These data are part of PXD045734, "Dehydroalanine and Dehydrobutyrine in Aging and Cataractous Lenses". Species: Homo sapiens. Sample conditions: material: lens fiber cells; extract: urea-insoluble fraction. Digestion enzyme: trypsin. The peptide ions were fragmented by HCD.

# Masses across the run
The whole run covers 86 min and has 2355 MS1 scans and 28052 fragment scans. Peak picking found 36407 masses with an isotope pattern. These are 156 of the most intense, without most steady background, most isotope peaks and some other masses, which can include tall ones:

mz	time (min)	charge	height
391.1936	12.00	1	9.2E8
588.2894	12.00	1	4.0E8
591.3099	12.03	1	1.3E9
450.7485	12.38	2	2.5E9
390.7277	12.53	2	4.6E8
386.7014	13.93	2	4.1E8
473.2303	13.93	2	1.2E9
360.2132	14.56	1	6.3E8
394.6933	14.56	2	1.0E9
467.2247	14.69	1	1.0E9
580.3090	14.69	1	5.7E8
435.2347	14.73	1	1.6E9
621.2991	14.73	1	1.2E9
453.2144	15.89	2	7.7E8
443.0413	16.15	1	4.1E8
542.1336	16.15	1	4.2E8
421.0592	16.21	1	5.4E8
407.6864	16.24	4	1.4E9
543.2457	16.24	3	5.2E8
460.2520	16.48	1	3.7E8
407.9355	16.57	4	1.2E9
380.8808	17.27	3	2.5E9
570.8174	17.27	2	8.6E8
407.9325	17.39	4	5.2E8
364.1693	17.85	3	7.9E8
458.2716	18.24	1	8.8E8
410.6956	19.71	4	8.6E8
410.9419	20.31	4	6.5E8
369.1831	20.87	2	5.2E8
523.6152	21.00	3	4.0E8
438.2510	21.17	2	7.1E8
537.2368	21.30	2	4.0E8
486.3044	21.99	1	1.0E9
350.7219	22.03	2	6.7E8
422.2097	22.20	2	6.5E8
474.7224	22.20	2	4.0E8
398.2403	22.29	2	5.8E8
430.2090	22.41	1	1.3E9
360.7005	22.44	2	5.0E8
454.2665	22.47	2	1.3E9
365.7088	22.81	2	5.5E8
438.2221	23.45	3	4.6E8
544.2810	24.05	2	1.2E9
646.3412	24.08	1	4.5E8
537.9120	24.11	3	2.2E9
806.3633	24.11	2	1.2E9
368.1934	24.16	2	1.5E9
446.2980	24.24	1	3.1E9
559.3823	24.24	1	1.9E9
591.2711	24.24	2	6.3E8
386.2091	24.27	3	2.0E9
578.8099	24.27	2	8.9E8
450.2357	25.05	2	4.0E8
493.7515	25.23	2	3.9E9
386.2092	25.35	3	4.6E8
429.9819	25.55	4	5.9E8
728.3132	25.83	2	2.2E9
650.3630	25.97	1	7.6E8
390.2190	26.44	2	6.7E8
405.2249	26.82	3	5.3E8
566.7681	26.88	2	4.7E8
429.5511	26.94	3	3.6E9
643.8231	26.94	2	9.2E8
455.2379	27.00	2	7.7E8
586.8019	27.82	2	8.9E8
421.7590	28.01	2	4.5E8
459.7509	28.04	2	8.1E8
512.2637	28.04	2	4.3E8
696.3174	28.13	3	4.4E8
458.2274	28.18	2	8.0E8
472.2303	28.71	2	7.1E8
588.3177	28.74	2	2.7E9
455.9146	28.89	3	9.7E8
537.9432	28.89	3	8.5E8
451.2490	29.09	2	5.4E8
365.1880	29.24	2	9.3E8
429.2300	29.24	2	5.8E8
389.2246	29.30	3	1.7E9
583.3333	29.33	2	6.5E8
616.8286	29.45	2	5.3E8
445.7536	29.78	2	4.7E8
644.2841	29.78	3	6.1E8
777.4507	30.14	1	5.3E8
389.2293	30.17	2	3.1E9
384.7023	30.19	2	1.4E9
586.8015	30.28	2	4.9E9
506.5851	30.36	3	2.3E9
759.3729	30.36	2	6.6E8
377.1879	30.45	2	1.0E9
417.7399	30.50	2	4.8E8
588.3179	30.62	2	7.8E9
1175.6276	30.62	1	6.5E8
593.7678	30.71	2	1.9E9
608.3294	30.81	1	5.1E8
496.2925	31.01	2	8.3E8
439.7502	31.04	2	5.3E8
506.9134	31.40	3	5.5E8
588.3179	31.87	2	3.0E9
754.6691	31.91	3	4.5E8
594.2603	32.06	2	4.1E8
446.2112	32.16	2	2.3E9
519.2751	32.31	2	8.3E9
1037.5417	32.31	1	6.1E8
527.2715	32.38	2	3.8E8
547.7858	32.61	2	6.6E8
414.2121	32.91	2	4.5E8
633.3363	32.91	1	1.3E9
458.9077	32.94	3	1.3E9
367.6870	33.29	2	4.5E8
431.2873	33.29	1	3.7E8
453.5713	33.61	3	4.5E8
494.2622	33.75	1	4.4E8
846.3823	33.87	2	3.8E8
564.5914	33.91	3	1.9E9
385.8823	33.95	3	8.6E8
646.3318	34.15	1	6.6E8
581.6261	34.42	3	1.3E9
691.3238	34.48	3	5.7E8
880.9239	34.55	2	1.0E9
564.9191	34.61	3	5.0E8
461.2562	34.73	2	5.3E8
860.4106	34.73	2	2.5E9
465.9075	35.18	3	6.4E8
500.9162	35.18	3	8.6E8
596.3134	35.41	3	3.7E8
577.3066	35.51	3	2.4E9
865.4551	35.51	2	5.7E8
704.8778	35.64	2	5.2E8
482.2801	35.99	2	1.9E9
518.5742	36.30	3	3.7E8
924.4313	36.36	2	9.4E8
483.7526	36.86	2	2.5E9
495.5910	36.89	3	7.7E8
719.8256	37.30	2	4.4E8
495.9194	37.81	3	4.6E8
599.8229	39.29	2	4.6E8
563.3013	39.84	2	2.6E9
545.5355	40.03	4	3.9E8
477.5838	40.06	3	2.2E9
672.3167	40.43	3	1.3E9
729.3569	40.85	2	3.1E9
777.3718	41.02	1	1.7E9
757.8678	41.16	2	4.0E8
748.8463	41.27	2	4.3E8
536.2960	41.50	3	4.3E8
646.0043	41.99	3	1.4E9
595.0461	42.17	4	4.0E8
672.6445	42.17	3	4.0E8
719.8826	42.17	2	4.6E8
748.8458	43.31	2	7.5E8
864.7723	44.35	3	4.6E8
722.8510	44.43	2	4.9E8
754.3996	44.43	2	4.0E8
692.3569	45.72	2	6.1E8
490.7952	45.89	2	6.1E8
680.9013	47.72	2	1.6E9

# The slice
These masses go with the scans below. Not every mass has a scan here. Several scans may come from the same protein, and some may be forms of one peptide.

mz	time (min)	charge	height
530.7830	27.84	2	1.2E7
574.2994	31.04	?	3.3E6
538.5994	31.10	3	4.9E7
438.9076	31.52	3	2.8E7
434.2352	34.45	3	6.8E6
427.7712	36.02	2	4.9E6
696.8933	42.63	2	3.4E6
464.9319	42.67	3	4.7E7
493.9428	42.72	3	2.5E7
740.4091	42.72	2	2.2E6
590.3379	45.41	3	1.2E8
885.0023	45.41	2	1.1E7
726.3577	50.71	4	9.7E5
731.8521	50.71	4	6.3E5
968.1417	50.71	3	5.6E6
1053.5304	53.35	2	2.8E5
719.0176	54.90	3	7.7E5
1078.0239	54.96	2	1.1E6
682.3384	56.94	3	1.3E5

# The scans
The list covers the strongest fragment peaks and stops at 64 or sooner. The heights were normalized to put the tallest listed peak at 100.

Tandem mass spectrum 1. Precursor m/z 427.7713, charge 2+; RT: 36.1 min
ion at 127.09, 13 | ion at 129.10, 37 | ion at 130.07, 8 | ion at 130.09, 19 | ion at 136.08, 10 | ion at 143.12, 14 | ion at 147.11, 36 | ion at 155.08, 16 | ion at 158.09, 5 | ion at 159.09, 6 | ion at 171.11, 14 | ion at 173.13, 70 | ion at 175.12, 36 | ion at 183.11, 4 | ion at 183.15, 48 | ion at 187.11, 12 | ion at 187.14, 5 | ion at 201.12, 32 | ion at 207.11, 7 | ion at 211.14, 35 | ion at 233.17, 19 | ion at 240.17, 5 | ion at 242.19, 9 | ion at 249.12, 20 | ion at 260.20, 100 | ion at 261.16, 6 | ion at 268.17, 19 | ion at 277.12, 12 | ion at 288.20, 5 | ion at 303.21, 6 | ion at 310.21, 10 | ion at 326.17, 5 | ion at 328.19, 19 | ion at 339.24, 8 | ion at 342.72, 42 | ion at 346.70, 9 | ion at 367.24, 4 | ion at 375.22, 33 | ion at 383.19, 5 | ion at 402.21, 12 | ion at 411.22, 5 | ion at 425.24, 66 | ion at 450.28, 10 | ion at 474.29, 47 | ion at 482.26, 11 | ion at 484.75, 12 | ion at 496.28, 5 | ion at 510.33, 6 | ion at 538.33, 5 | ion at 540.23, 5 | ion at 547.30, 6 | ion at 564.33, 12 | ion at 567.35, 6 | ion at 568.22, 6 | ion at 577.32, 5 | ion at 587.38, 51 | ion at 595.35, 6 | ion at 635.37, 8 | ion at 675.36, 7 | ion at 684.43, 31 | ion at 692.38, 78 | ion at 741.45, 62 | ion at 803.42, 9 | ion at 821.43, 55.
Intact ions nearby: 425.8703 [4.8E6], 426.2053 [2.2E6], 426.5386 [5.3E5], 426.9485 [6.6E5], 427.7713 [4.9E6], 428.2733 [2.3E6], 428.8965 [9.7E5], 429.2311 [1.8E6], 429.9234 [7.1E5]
Best hit: LGPLVDLK (firm, 99%)
Ion assignments:
- y1-18, 129.10
- y1-17, 130.09
- a2, 143.12
- y1, 147.11
- b2, 171.11
- a3, 240.17
- y2-18, 242.19
- y2, 260.20
- b3, 268.17
- int. PLV, 310.21
- int. LVD, 328.19
- y6^2, 342.72
- int. GPLV, 367.24
- y3, 375.22
- int. PLVD, 425.24
- y4, 474.29
- int. PLVDL, 538.33
- a6, 567.35
- y5, 587.38
- b6, 595.35
- y6, 684.43
- y7, 741.45

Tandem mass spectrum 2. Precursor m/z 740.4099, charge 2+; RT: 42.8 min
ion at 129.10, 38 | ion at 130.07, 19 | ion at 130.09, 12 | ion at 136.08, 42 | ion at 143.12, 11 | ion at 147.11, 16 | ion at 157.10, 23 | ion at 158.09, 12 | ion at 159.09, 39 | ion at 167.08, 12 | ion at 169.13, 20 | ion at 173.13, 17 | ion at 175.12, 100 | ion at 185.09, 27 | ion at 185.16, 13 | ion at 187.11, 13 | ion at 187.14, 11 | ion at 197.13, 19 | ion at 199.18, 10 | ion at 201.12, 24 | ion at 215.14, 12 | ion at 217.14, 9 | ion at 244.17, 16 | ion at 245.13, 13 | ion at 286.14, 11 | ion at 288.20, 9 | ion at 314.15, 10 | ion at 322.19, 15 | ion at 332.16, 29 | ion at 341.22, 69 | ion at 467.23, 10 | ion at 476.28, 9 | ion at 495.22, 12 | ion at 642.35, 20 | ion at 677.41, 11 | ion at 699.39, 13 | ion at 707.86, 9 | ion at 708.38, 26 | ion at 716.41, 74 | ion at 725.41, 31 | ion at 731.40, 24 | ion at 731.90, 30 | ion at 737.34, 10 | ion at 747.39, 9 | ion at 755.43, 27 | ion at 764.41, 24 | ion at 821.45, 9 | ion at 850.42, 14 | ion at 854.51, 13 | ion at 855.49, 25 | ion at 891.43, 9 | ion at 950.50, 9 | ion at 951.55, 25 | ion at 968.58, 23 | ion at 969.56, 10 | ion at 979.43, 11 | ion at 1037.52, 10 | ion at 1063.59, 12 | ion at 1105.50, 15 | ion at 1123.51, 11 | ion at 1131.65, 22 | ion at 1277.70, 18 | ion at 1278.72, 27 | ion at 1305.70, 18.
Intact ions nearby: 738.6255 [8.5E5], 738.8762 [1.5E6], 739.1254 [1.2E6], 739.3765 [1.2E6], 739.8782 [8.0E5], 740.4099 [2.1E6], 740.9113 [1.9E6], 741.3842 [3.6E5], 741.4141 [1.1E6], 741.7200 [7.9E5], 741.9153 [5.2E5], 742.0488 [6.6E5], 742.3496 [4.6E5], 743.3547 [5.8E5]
Best hit: SPFYLRPPSFLR (firm, 99%)
Ion assignments:
- immonium Y, 136.08
- a2, 157.10
- y1-17, 158.09
- b2-18, 167.08
- y1, 175.12
- b2, 185.09
- int. PF-28, 217.14
- int. PF, 245.13
- y2, 288.20
- b3-18, 314.15
- b3, 332.16
- a4, 467.23
- b4, 495.22
- y6-17, 699.39
- y6, 716.41
- prec-18^2, 731.40
- prec-17^2, 731.90
- b6-17, 747.39
- b6, 764.41
- y7-18, 854.51
- y7-17, 855.49
- y8-17, 968.58
- a11, 1277.70
- a11+i, 1278.72
- b11, 1305.70

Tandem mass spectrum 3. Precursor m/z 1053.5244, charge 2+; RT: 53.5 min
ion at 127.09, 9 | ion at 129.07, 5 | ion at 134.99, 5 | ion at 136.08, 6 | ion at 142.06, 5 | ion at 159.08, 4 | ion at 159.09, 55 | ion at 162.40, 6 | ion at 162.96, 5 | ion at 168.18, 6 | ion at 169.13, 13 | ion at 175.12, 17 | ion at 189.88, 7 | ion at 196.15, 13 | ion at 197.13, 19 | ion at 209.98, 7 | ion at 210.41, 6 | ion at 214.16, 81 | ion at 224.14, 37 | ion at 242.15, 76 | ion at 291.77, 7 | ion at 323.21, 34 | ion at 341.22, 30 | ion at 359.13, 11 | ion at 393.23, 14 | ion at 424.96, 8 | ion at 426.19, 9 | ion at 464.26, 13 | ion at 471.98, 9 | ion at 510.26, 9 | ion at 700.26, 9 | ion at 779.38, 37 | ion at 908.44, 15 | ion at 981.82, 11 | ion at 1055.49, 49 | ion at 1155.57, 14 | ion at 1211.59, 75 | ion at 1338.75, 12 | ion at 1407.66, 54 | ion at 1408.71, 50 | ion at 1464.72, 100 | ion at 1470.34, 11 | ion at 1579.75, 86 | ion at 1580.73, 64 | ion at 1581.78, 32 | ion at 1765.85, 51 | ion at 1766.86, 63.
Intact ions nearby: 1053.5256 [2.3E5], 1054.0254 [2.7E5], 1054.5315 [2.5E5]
Best hit: unidentified

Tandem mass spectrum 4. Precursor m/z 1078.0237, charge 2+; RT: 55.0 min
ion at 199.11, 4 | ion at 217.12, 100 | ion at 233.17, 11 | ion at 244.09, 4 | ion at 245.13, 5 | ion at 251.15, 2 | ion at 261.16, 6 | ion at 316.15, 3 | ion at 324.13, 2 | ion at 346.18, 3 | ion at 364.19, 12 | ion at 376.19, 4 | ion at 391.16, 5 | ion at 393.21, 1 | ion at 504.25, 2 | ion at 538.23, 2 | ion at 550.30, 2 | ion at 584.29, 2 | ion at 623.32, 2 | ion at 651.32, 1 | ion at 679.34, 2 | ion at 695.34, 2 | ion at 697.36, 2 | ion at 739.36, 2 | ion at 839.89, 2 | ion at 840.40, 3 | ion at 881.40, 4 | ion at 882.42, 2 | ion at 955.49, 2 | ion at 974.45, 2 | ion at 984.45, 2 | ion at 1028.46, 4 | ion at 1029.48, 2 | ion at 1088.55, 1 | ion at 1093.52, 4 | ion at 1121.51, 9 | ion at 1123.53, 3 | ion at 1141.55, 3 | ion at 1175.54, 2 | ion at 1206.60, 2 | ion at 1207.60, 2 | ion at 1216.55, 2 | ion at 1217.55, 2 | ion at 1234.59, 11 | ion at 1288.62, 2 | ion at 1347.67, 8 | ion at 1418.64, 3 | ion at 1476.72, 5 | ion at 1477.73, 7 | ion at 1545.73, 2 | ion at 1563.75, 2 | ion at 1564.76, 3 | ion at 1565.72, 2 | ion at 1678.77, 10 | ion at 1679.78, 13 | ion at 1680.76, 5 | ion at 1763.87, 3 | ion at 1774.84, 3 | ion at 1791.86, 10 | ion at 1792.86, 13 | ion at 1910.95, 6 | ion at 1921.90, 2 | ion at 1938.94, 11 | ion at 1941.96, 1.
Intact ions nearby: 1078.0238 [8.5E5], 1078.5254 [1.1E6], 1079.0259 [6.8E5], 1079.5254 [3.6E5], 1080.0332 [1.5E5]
Best hit: LFDQFFGEHLLESDLFPT (firm, 99%)
Ion assignments:
- y2-18, 199.11
- y2, 217.12
- a2, 233.17
- int. DQ, 244.09
- int. FP, 245.13
- int. HL, 251.15
- b2, 261.16
- int. SDL, 316.15
- int. GEH, 324.13
- y3-18, 346.18
- y3, 364.19
- b3, 376.19
- int. FDQ, 391.16
- b4, 504.25
- int. FDQF, 538.23
- a5, 623.32
- b5, 651.32
- y6, 679.34
- b14^2, 839.89
- b8, 984.45
- b9, 1121.51
- a10, 1206.60
- a10+i, 1207.60
- b10-17, 1217.55
- b10, 1234.59
- b11, 1347.67
- b12, 1476.72
- b12+i, 1477.73
- b13-18, 1545.73
- b13, 1563.75
- b13+i, 1564.76
- b14, 1678.77
- b14+i, 1679.78
- a15, 1763.87
- b15-17, 1774.84
- b15, 1791.86
- b15+i, 1792.86
- a16, 1910.95
- b16-17, 1921.90
- b16, 1938.94

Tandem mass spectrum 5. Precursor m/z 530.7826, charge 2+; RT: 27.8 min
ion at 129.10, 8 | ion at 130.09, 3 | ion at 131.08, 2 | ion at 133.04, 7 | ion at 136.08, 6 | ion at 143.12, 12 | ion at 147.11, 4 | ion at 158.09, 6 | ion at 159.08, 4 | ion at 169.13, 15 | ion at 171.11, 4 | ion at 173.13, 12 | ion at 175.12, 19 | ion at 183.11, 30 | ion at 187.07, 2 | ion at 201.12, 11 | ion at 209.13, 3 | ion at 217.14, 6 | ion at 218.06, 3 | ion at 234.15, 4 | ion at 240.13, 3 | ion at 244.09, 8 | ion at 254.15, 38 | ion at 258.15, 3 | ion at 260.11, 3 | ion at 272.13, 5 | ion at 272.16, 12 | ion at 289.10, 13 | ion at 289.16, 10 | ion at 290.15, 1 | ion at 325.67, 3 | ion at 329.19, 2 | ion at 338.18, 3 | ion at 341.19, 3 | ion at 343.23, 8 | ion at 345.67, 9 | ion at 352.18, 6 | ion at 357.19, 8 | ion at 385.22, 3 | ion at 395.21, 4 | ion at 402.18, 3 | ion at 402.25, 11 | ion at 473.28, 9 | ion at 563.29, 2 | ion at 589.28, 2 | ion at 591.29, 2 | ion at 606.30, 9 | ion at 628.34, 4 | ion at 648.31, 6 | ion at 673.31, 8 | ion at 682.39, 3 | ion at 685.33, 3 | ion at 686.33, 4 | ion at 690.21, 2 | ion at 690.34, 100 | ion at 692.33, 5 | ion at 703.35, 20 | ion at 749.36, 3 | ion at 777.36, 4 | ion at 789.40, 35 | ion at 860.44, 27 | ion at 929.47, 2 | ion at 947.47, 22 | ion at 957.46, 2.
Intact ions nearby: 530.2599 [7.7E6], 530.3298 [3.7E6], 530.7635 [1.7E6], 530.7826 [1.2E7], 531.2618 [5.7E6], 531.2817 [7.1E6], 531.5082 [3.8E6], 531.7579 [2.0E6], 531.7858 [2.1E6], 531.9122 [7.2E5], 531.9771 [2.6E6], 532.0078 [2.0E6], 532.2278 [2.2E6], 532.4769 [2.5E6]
Best hit: LSAVC[Carbamidomethyl]GALGGR (firm, 99%)
Ion assignments:
- int. SA-28, 131.08
- immonium C(cam), 133.04
- int. AV-28, 143.12
- y1-17, 158.09
- int. SA, 159.08
- int. AV, 171.11
- a2, 173.13
- y1, 175.12
- b2-18, 183.11
- b2, 201.12
- int. C[Carbamidomethyl]G, 218.06
- int. SAV-18, 240.13
- b3-18, 254.15
- int. SAV, 258.15
- int. VC[Carbamidomethyl], 260.11
- y3-17, 272.13
- b3, 272.16
- int. C[Carbamidomethyl]GA, 289.10
- y3, 289.16
- y7^2, 345.67
- y4-17, 385.22
- y8^2, 395.21
- int. C[Carbamidomethyl]GAL, 402.18
- y4, 402.25
- y5, 473.28
- y7-17, 673.31
- y7, 690.34
- y8, 789.40
- y9, 860.44
- y10-18, 929.47
- y10, 947.47

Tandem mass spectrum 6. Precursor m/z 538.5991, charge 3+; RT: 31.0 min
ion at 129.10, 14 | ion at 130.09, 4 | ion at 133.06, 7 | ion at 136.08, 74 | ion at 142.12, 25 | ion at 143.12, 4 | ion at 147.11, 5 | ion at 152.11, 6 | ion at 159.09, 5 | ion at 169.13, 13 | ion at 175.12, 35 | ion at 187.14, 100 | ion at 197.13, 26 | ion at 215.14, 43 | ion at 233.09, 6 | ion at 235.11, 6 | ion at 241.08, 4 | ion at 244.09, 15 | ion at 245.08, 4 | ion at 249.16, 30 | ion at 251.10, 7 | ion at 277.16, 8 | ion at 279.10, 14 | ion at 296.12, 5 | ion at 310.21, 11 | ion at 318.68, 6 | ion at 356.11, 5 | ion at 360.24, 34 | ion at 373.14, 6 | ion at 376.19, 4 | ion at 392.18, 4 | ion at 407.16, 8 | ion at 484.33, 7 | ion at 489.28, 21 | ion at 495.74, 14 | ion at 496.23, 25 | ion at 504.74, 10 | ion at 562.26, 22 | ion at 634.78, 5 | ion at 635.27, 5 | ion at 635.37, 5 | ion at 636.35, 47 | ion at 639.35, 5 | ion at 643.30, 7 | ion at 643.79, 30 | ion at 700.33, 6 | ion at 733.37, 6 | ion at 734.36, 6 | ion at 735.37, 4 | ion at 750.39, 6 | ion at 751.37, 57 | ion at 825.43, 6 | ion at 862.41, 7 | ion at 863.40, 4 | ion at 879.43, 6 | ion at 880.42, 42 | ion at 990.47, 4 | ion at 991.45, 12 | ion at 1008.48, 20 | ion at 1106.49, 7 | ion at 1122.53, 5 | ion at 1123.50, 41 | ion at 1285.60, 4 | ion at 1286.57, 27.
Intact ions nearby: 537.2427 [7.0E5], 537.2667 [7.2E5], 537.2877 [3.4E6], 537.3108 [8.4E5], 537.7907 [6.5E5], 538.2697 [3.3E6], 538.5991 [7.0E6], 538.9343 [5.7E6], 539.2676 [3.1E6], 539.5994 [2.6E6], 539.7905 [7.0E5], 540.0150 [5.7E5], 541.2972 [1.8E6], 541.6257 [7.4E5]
Best hit: unassigned

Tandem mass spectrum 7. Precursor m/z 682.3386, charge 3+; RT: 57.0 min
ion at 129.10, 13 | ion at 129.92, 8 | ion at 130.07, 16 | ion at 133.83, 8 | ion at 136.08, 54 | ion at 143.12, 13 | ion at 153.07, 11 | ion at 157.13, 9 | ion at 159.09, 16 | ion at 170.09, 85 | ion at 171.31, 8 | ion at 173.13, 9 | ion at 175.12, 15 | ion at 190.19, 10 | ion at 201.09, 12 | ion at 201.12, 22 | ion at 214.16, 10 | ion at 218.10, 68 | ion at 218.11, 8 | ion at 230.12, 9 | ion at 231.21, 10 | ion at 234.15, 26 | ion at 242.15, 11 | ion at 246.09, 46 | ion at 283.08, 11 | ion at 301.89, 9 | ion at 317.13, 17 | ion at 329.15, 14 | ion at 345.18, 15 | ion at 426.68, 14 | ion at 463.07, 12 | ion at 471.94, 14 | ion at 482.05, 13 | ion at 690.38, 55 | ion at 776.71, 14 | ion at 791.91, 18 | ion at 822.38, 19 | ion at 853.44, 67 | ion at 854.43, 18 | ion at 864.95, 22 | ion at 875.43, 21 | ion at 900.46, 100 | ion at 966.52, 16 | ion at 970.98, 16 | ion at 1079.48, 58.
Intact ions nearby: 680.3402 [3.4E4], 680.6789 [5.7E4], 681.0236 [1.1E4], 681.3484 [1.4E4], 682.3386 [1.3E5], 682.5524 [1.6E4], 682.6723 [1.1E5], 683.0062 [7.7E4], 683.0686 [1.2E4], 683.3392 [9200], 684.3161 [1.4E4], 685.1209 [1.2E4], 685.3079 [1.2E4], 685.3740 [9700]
Best hit: NMAEQIIQEIYSQIQSK with a sodium ion in place of a proton (+21.982 Da); the site is not settled (tentative, 40%)
Ion assignments:
- y1-18, 129.10
- immonium Y, 136.08
- a2, 218.10
- y2, 234.15
- int. QI, 242.15
- b2, 246.09
- b3, 317.13
- y3-17, 345.18
- y6, 690.38
- b7, 822.38
- y7, 853.44
- y14^2, 864.95
- y15^2, 900.46
- y8, 966.52
- b9, 1079.48

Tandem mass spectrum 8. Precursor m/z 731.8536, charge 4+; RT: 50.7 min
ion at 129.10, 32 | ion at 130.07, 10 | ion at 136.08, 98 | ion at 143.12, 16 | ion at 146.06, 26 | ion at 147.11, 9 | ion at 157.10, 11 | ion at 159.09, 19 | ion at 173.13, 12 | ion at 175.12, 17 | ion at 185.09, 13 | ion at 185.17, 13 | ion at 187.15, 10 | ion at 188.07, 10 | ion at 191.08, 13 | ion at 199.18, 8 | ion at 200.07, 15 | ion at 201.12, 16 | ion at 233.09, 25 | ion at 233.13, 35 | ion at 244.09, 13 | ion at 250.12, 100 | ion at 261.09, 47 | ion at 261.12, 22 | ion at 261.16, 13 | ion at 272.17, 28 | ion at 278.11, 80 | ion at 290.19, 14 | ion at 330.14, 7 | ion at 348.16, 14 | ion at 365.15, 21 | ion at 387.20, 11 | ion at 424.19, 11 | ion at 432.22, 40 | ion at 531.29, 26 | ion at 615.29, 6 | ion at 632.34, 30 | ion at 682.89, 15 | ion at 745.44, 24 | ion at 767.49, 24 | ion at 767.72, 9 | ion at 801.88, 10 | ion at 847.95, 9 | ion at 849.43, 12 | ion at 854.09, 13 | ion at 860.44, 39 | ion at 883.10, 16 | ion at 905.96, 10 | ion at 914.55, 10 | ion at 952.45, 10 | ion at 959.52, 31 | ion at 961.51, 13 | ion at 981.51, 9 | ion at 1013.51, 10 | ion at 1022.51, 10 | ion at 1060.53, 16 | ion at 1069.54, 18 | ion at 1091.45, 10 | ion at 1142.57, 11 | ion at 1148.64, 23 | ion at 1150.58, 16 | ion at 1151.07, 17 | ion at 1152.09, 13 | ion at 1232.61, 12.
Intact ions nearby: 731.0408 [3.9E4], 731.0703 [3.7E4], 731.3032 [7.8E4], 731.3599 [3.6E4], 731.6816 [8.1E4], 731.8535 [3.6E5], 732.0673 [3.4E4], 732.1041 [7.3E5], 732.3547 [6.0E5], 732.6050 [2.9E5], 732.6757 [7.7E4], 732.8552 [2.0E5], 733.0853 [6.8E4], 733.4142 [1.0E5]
Best hit: NYSPYYNTIDDLKDQIVDLTVGNNK + a sodium ion in place of a proton (+21.982 Da) (site open) (tentative, 40%)
Ion assignments:
- y1-18, 129.10
- immonium Y, 136.08
- y1, 147.11
- int. VG, 157.10
- int. TV-28, 173.13
- int. SP, 185.09
- int. TV, 201.12
- int. PY-28, 233.13
- a2, 250.12
- b2-17, 261.09
- int. PY, 261.12
- y2, 261.16
- b2, 278.11
- int. YSP-18, 330.14
- int. YSP, 348.16
- b3, 365.15
- int. PYY, 424.19
- y4, 432.22
- y5, 531.29
- y6, 632.34
- y22^3, 854.09
- y8, 860.44
- y23^3, 883.10
- y9, 959.52
- y17^2, 961.51
- y19-17^2, 1060.53
- y20^2, 1150.58

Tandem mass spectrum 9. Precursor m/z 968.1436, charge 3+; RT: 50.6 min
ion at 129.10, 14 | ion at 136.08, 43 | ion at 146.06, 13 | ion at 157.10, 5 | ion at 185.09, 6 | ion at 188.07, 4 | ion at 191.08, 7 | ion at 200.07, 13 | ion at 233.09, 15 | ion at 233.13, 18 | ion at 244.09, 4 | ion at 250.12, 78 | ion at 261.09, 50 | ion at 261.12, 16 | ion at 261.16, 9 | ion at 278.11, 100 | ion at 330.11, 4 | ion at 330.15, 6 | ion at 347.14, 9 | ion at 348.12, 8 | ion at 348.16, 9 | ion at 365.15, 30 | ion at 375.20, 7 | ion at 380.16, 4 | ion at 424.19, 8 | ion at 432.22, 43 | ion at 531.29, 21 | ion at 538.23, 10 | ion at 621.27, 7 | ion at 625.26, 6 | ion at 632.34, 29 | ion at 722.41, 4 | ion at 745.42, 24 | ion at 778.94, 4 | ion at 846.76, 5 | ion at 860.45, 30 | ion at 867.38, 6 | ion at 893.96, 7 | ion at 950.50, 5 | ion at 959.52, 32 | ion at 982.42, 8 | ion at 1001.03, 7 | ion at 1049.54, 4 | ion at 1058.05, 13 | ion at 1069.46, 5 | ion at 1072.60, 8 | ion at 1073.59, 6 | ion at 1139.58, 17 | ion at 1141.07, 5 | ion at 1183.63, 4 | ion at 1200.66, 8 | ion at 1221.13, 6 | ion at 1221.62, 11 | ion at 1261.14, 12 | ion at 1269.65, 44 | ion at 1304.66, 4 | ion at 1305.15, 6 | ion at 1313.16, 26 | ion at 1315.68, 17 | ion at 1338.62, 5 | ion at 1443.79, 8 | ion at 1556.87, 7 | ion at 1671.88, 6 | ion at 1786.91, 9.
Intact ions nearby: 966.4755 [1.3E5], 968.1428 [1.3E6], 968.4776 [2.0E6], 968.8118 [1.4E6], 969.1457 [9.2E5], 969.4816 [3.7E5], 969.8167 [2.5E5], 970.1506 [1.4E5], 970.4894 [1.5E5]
Best hit: NYSPYYNTIDDLKDQIVDLTVGNNK (firm, 99%)
Ion assignments:
- y1-18, 129.10
- immonium Y, 136.08
- int. VG, 157.10
- int. SP, 185.09
- int. PY-28, 233.13
- int. DQ, 244.09
- a2, 250.12
- b2-17, 261.09
- int. PY, 261.12
- y2, 261.16
- b2, 278.11
- int. YSP-18, 330.15
- b3-18, 347.14
- b3-17, 348.12
- int. YSP, 348.16
- b3, 365.15
- y3, 375.20
- int. PYY, 424.19
- y4, 432.22
- y5, 531.29
- int. PYYN, 538.23
- b5, 625.26
- y6, 632.34
- y13^2, 722.41
- y7, 745.42
- y14^2, 778.94
- y22^3, 846.76
- y8, 860.45
- y16^2, 893.96
- y17^2, 950.50
- y9, 959.52
- y18^2, 1001.03
- y19-17^2, 1049.54
- y19^2, 1058.05
- y10, 1072.60
- y20^2, 1139.58
- y11-17, 1183.63
- y11, 1200.66
- y21^2, 1221.13
- y22-17^2, 1261.14
- y22^2, 1269.65
- y23-17^2, 1304.66
- y23^2, 1313.16
- y12, 1315.68
- y13, 1443.79
- y14, 1556.87
- y15, 1671.88
- y16, 1786.91

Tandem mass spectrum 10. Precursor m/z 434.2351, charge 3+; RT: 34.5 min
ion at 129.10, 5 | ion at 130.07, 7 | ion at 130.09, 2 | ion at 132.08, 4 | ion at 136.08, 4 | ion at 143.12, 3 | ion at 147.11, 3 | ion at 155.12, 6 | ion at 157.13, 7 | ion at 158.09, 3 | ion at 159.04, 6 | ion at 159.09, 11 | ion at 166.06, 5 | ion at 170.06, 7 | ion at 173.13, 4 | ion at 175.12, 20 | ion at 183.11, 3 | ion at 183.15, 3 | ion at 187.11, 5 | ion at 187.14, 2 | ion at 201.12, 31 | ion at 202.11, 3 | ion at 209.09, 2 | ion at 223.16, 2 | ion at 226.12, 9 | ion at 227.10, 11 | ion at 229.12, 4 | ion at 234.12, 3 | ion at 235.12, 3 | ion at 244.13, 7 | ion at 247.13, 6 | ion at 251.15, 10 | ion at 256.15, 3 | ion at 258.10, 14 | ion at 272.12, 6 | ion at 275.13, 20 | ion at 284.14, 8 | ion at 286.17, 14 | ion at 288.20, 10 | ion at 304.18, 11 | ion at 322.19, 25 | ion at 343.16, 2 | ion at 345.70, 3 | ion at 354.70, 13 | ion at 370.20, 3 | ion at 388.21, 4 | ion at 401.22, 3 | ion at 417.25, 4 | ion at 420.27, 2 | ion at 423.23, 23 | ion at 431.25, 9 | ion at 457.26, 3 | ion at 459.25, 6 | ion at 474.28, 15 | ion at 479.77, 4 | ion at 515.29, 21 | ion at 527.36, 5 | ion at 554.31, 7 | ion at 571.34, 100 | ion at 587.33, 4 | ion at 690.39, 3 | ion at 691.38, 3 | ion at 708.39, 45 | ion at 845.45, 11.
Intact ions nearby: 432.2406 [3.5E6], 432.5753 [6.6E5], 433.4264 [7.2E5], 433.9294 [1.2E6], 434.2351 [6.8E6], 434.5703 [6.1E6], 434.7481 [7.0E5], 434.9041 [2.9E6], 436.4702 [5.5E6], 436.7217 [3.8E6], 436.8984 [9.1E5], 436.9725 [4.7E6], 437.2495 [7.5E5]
Best hit: [Carbamyl]-DIAIHHPWIR (good, 90%)
Ion assignments:
- y1-17, 158.09
- b1, 159.04
- immonium W, 159.09
- y1, 175.12
- int. IH-28, 223.16
- int. HP, 235.12
- a2, 244.13
- int. HH-28, 247.13
- int. IH, 251.15
- int. PW-28, 256.15
- b2, 272.12
- int. HH, 275.13
- int. PW, 284.14
- y4^2, 286.17
- y2, 288.20
- int. AIH, 322.19
- b3, 343.16
- y5^2, 354.70
- int. IHH, 388.21
- y6^2, 423.23
- y3-17, 457.26
- int. AIHH, 459.25
- y3, 474.28
- y7^2, 479.77
- y8^2, 515.29
- y4-17, 554.31
- y4, 571.34
- y5, 708.39
- y6, 845.45

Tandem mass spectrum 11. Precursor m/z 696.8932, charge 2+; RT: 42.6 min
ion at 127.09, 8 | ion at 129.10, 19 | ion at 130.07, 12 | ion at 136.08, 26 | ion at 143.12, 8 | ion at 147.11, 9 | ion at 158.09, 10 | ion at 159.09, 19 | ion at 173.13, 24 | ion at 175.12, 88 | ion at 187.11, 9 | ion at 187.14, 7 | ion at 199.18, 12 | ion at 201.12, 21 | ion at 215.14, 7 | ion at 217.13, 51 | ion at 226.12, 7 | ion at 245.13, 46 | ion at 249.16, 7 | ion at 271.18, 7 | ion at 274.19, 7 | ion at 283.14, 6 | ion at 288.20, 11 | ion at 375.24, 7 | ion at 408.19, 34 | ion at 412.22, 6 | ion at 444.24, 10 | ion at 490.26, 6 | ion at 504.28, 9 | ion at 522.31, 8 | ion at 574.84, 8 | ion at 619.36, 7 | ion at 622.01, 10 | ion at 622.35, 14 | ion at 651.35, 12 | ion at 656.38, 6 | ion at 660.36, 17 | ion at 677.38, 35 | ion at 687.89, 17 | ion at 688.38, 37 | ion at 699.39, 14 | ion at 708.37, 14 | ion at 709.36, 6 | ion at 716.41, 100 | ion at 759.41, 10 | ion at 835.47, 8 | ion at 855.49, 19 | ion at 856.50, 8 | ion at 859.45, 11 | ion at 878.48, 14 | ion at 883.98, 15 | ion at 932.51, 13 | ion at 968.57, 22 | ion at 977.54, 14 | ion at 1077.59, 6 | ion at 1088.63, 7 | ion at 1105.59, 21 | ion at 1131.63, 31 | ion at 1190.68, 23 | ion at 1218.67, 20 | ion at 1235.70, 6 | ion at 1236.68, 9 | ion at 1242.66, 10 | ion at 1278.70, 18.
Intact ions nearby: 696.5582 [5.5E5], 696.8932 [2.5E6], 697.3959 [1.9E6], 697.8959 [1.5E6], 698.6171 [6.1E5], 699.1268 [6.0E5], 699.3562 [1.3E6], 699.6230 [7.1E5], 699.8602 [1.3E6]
Compared with scan 2, this peptide measures about 87.03 Da lighter. The peaks in common include that scan's y1, y2 and y6. Shifted by that mass: that scan's b3 to 245.13 (b2 here), b4 to 408.19 (b3 here), b6 to 677.38 (b5 here), b11 to 1218.67 (b10 here).
Best hit: PFYLRPPSFLR (firm, 99%)
Ion assignments:
- immonium Y, 136.08
- y1-17, 158.09
- y1, 175.12
- a2, 217.13
- b2, 245.13
- y2-17, 271.18
- y2, 288.20
- b3, 408.19
- y4, 522.31
- y9^2, 574.84
- y5, 619.36
- b5-17, 660.36
- b5, 677.38
- prec-18^2, 687.89
- prec-17^2, 688.38
- y6-17, 699.39
- y6, 716.41
- y7-17, 855.49
- y8-17, 968.57
- a9, 1077.59
- b9, 1105.59
- y9-17, 1131.63
- a10, 1190.68
- b10, 1218.67
- y10-17, 1278.70

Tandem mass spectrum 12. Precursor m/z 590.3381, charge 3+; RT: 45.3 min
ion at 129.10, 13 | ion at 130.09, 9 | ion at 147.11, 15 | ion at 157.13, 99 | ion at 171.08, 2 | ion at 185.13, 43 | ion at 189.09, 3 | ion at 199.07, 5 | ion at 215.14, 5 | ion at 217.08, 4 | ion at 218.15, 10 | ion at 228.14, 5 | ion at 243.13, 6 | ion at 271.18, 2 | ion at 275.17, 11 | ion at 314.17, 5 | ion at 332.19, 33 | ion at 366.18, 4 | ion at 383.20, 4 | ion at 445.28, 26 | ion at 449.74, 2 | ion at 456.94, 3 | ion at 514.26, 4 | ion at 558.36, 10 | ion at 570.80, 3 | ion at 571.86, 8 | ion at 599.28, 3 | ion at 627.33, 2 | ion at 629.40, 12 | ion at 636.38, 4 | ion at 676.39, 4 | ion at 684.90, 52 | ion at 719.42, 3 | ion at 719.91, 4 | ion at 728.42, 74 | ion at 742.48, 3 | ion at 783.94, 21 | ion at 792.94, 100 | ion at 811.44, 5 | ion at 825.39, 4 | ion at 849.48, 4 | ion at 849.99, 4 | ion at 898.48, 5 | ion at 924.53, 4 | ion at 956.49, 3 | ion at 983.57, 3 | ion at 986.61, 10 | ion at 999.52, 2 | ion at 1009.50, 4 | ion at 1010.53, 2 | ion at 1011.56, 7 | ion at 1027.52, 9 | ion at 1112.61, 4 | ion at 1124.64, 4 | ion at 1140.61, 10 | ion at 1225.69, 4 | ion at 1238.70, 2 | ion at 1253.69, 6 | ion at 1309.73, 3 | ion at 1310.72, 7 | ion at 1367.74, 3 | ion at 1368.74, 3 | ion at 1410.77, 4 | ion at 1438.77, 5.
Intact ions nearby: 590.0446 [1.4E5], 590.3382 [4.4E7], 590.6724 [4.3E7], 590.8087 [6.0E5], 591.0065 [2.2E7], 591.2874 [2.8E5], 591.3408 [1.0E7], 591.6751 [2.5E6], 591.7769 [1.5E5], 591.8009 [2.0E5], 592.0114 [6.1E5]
Best hit: ALESPERPFLAILGGAK (firm, 99%)
Ion assignments:
- y1-18, 129.10
- y1-17, 130.09
- y1, 147.11
- a2, 157.13
- b2, 185.13
- int. ES-28, 189.09
- int. ES-18, 199.07
- int. LE-28, 215.14
- int. ES, 217.08
- y2, 218.15
- int. LGG, 228.14
- int. LE, 243.13
- y3, 275.17
- b3, 314.17
- y4, 332.19
- int. PER, 383.20
- y5, 445.28
- b9^2, 514.26
- y6, 558.36
- b10^2, 570.80
- y11^2, 571.86
- y7, 629.40
- y12^2, 636.38
- y13-17^2, 676.39
- y13^2, 684.90
- b13^2, 719.42
- y14-17^2, 719.91
- y14^2, 728.42
- y8, 742.48
- y15-18^2, 783.94
- y15^2, 792.94
- y10, 986.61
- a9, 999.52
- b9, 1027.52
- a10, 1112.61
- b10, 1140.61

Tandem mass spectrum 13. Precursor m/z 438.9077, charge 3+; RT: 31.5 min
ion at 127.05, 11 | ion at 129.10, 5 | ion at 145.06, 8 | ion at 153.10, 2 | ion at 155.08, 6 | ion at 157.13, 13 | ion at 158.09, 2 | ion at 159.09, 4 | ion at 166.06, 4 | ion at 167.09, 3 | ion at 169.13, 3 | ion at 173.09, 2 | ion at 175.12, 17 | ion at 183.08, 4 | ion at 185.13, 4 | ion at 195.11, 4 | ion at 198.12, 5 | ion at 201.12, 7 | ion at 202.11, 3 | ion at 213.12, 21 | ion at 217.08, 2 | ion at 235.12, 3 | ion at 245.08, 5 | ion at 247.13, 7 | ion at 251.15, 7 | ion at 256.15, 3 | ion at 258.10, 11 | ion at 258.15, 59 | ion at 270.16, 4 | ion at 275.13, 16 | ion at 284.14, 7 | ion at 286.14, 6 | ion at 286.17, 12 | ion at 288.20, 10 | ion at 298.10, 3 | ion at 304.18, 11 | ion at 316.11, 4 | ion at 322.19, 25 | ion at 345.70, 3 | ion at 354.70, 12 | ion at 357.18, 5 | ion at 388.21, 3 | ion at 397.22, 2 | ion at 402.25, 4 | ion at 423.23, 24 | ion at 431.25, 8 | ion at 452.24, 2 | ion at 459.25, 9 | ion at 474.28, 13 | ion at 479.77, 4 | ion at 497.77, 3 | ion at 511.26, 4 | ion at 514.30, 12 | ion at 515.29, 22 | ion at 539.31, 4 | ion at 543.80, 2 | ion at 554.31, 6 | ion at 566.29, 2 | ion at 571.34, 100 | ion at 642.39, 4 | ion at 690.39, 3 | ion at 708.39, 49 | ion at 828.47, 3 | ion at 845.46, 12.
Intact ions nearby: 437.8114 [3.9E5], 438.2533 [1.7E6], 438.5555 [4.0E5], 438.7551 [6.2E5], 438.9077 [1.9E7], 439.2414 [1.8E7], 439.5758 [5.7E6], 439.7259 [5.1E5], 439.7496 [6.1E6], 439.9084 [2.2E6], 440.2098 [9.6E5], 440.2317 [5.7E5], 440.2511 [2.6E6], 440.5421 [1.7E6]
Relative to scan 10, this peptide measures about 14.02 Da heavier. The peaks in common include that scan's y4, y4^2, y5, y5^2, y6, y6^2, y7^2 and y8^2. Moved by the same mass: that scan's b2 to 286.14, b3 to 357.18.
Best hit: [Carbamidomethyl]-DIAIHHPWIR (fair, 65%); alternatively D[Carbamidomethyl]IAIHHPWIR (speculative, 10%)
Ion assignments for the leading candidate:
- a1, 145.06
- int. IA-28, 157.13
- y1-17, 158.09
- immonium W, 159.09
- y1, 175.12
- int. IA, 185.13
- int. HP, 235.12
- int. HH-28, 247.13
- int. IH, 251.15
- int. PW-28, 256.15
- a2, 258.15
- int. HH, 275.13
- int. PW, 284.14
- b2, 286.14
- y4^2, 286.17
- y2, 288.20
- int. AIH, 322.19
- y5^2, 354.70
- b3, 357.18
- int. IHH, 388.21
- int. PWI, 397.22
- y6^2, 423.23
- y3, 474.28
- y7^2, 479.77
- y8^2, 515.29
- y4-17, 554.31
- y4, 571.34
- y5, 708.39
- y6, 845.46

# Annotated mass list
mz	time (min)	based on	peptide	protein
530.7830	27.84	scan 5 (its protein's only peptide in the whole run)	LSAVC[Carbamidomethyl]GALGGR	SDHD (rests on one peptide)
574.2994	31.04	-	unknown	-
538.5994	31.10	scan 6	unknown	-
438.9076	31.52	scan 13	[Carbamidomethyl]-DIAIHHPWIR (uncertain)	CRYAB, if the peptide is right
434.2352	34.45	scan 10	[Carbamyl]-DIAIHHPWIR	CRYAB
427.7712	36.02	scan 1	LGPLVDLK	NRCAM
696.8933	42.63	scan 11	PFYLRPPSFLR	CRYAB
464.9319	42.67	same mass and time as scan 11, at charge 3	PFYLRPPSFLR	CRYAB
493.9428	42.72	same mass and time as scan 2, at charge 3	SPFYLRPPSFLR	CRYAB
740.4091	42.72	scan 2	SPFYLRPPSFLR	CRYAB
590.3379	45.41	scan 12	ALESPERPFLAILGGAK	PGK1
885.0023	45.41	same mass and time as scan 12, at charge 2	ALESPERPFLAILGGAK	PGK1
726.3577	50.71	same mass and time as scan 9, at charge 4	NYSPYYNTIDDLKDQIVDLTVGNNK	KRT9 (or a close relative), a contaminant
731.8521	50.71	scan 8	NYSPYYNTIDDLKDQIVDLTVGNNK plus a sodium ion in place of a proton (+21.982 Da), site not determined (only a guess)	KRT9 (or a close relative), a contaminant, if the peptide is right
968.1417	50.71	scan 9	NYSPYYNTIDDLKDQIVDLTVGNNK	KRT9 (or a close relative), a contaminant
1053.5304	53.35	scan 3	unknown	-
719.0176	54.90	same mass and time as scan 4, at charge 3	LFDQFFGEHLLESDLFPT	CRYAB
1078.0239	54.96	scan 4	LFDQFFGEHLLESDLFPT	CRYAB
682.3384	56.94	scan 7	NMAEQIIQEIYSQIQSK + a sodium ion in place of a proton (+21.982 Da) (site open) (only a guess)	TKT, if the peptide is right

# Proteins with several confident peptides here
- Scans 2, 4, 10 and 11: 4 peptides of Alpha-crystallin B chain (CRYAB, P02511). These scans cover residues 2-11, 23-40 and 45-56 of its 175 residues. Scan 13 may belong here too.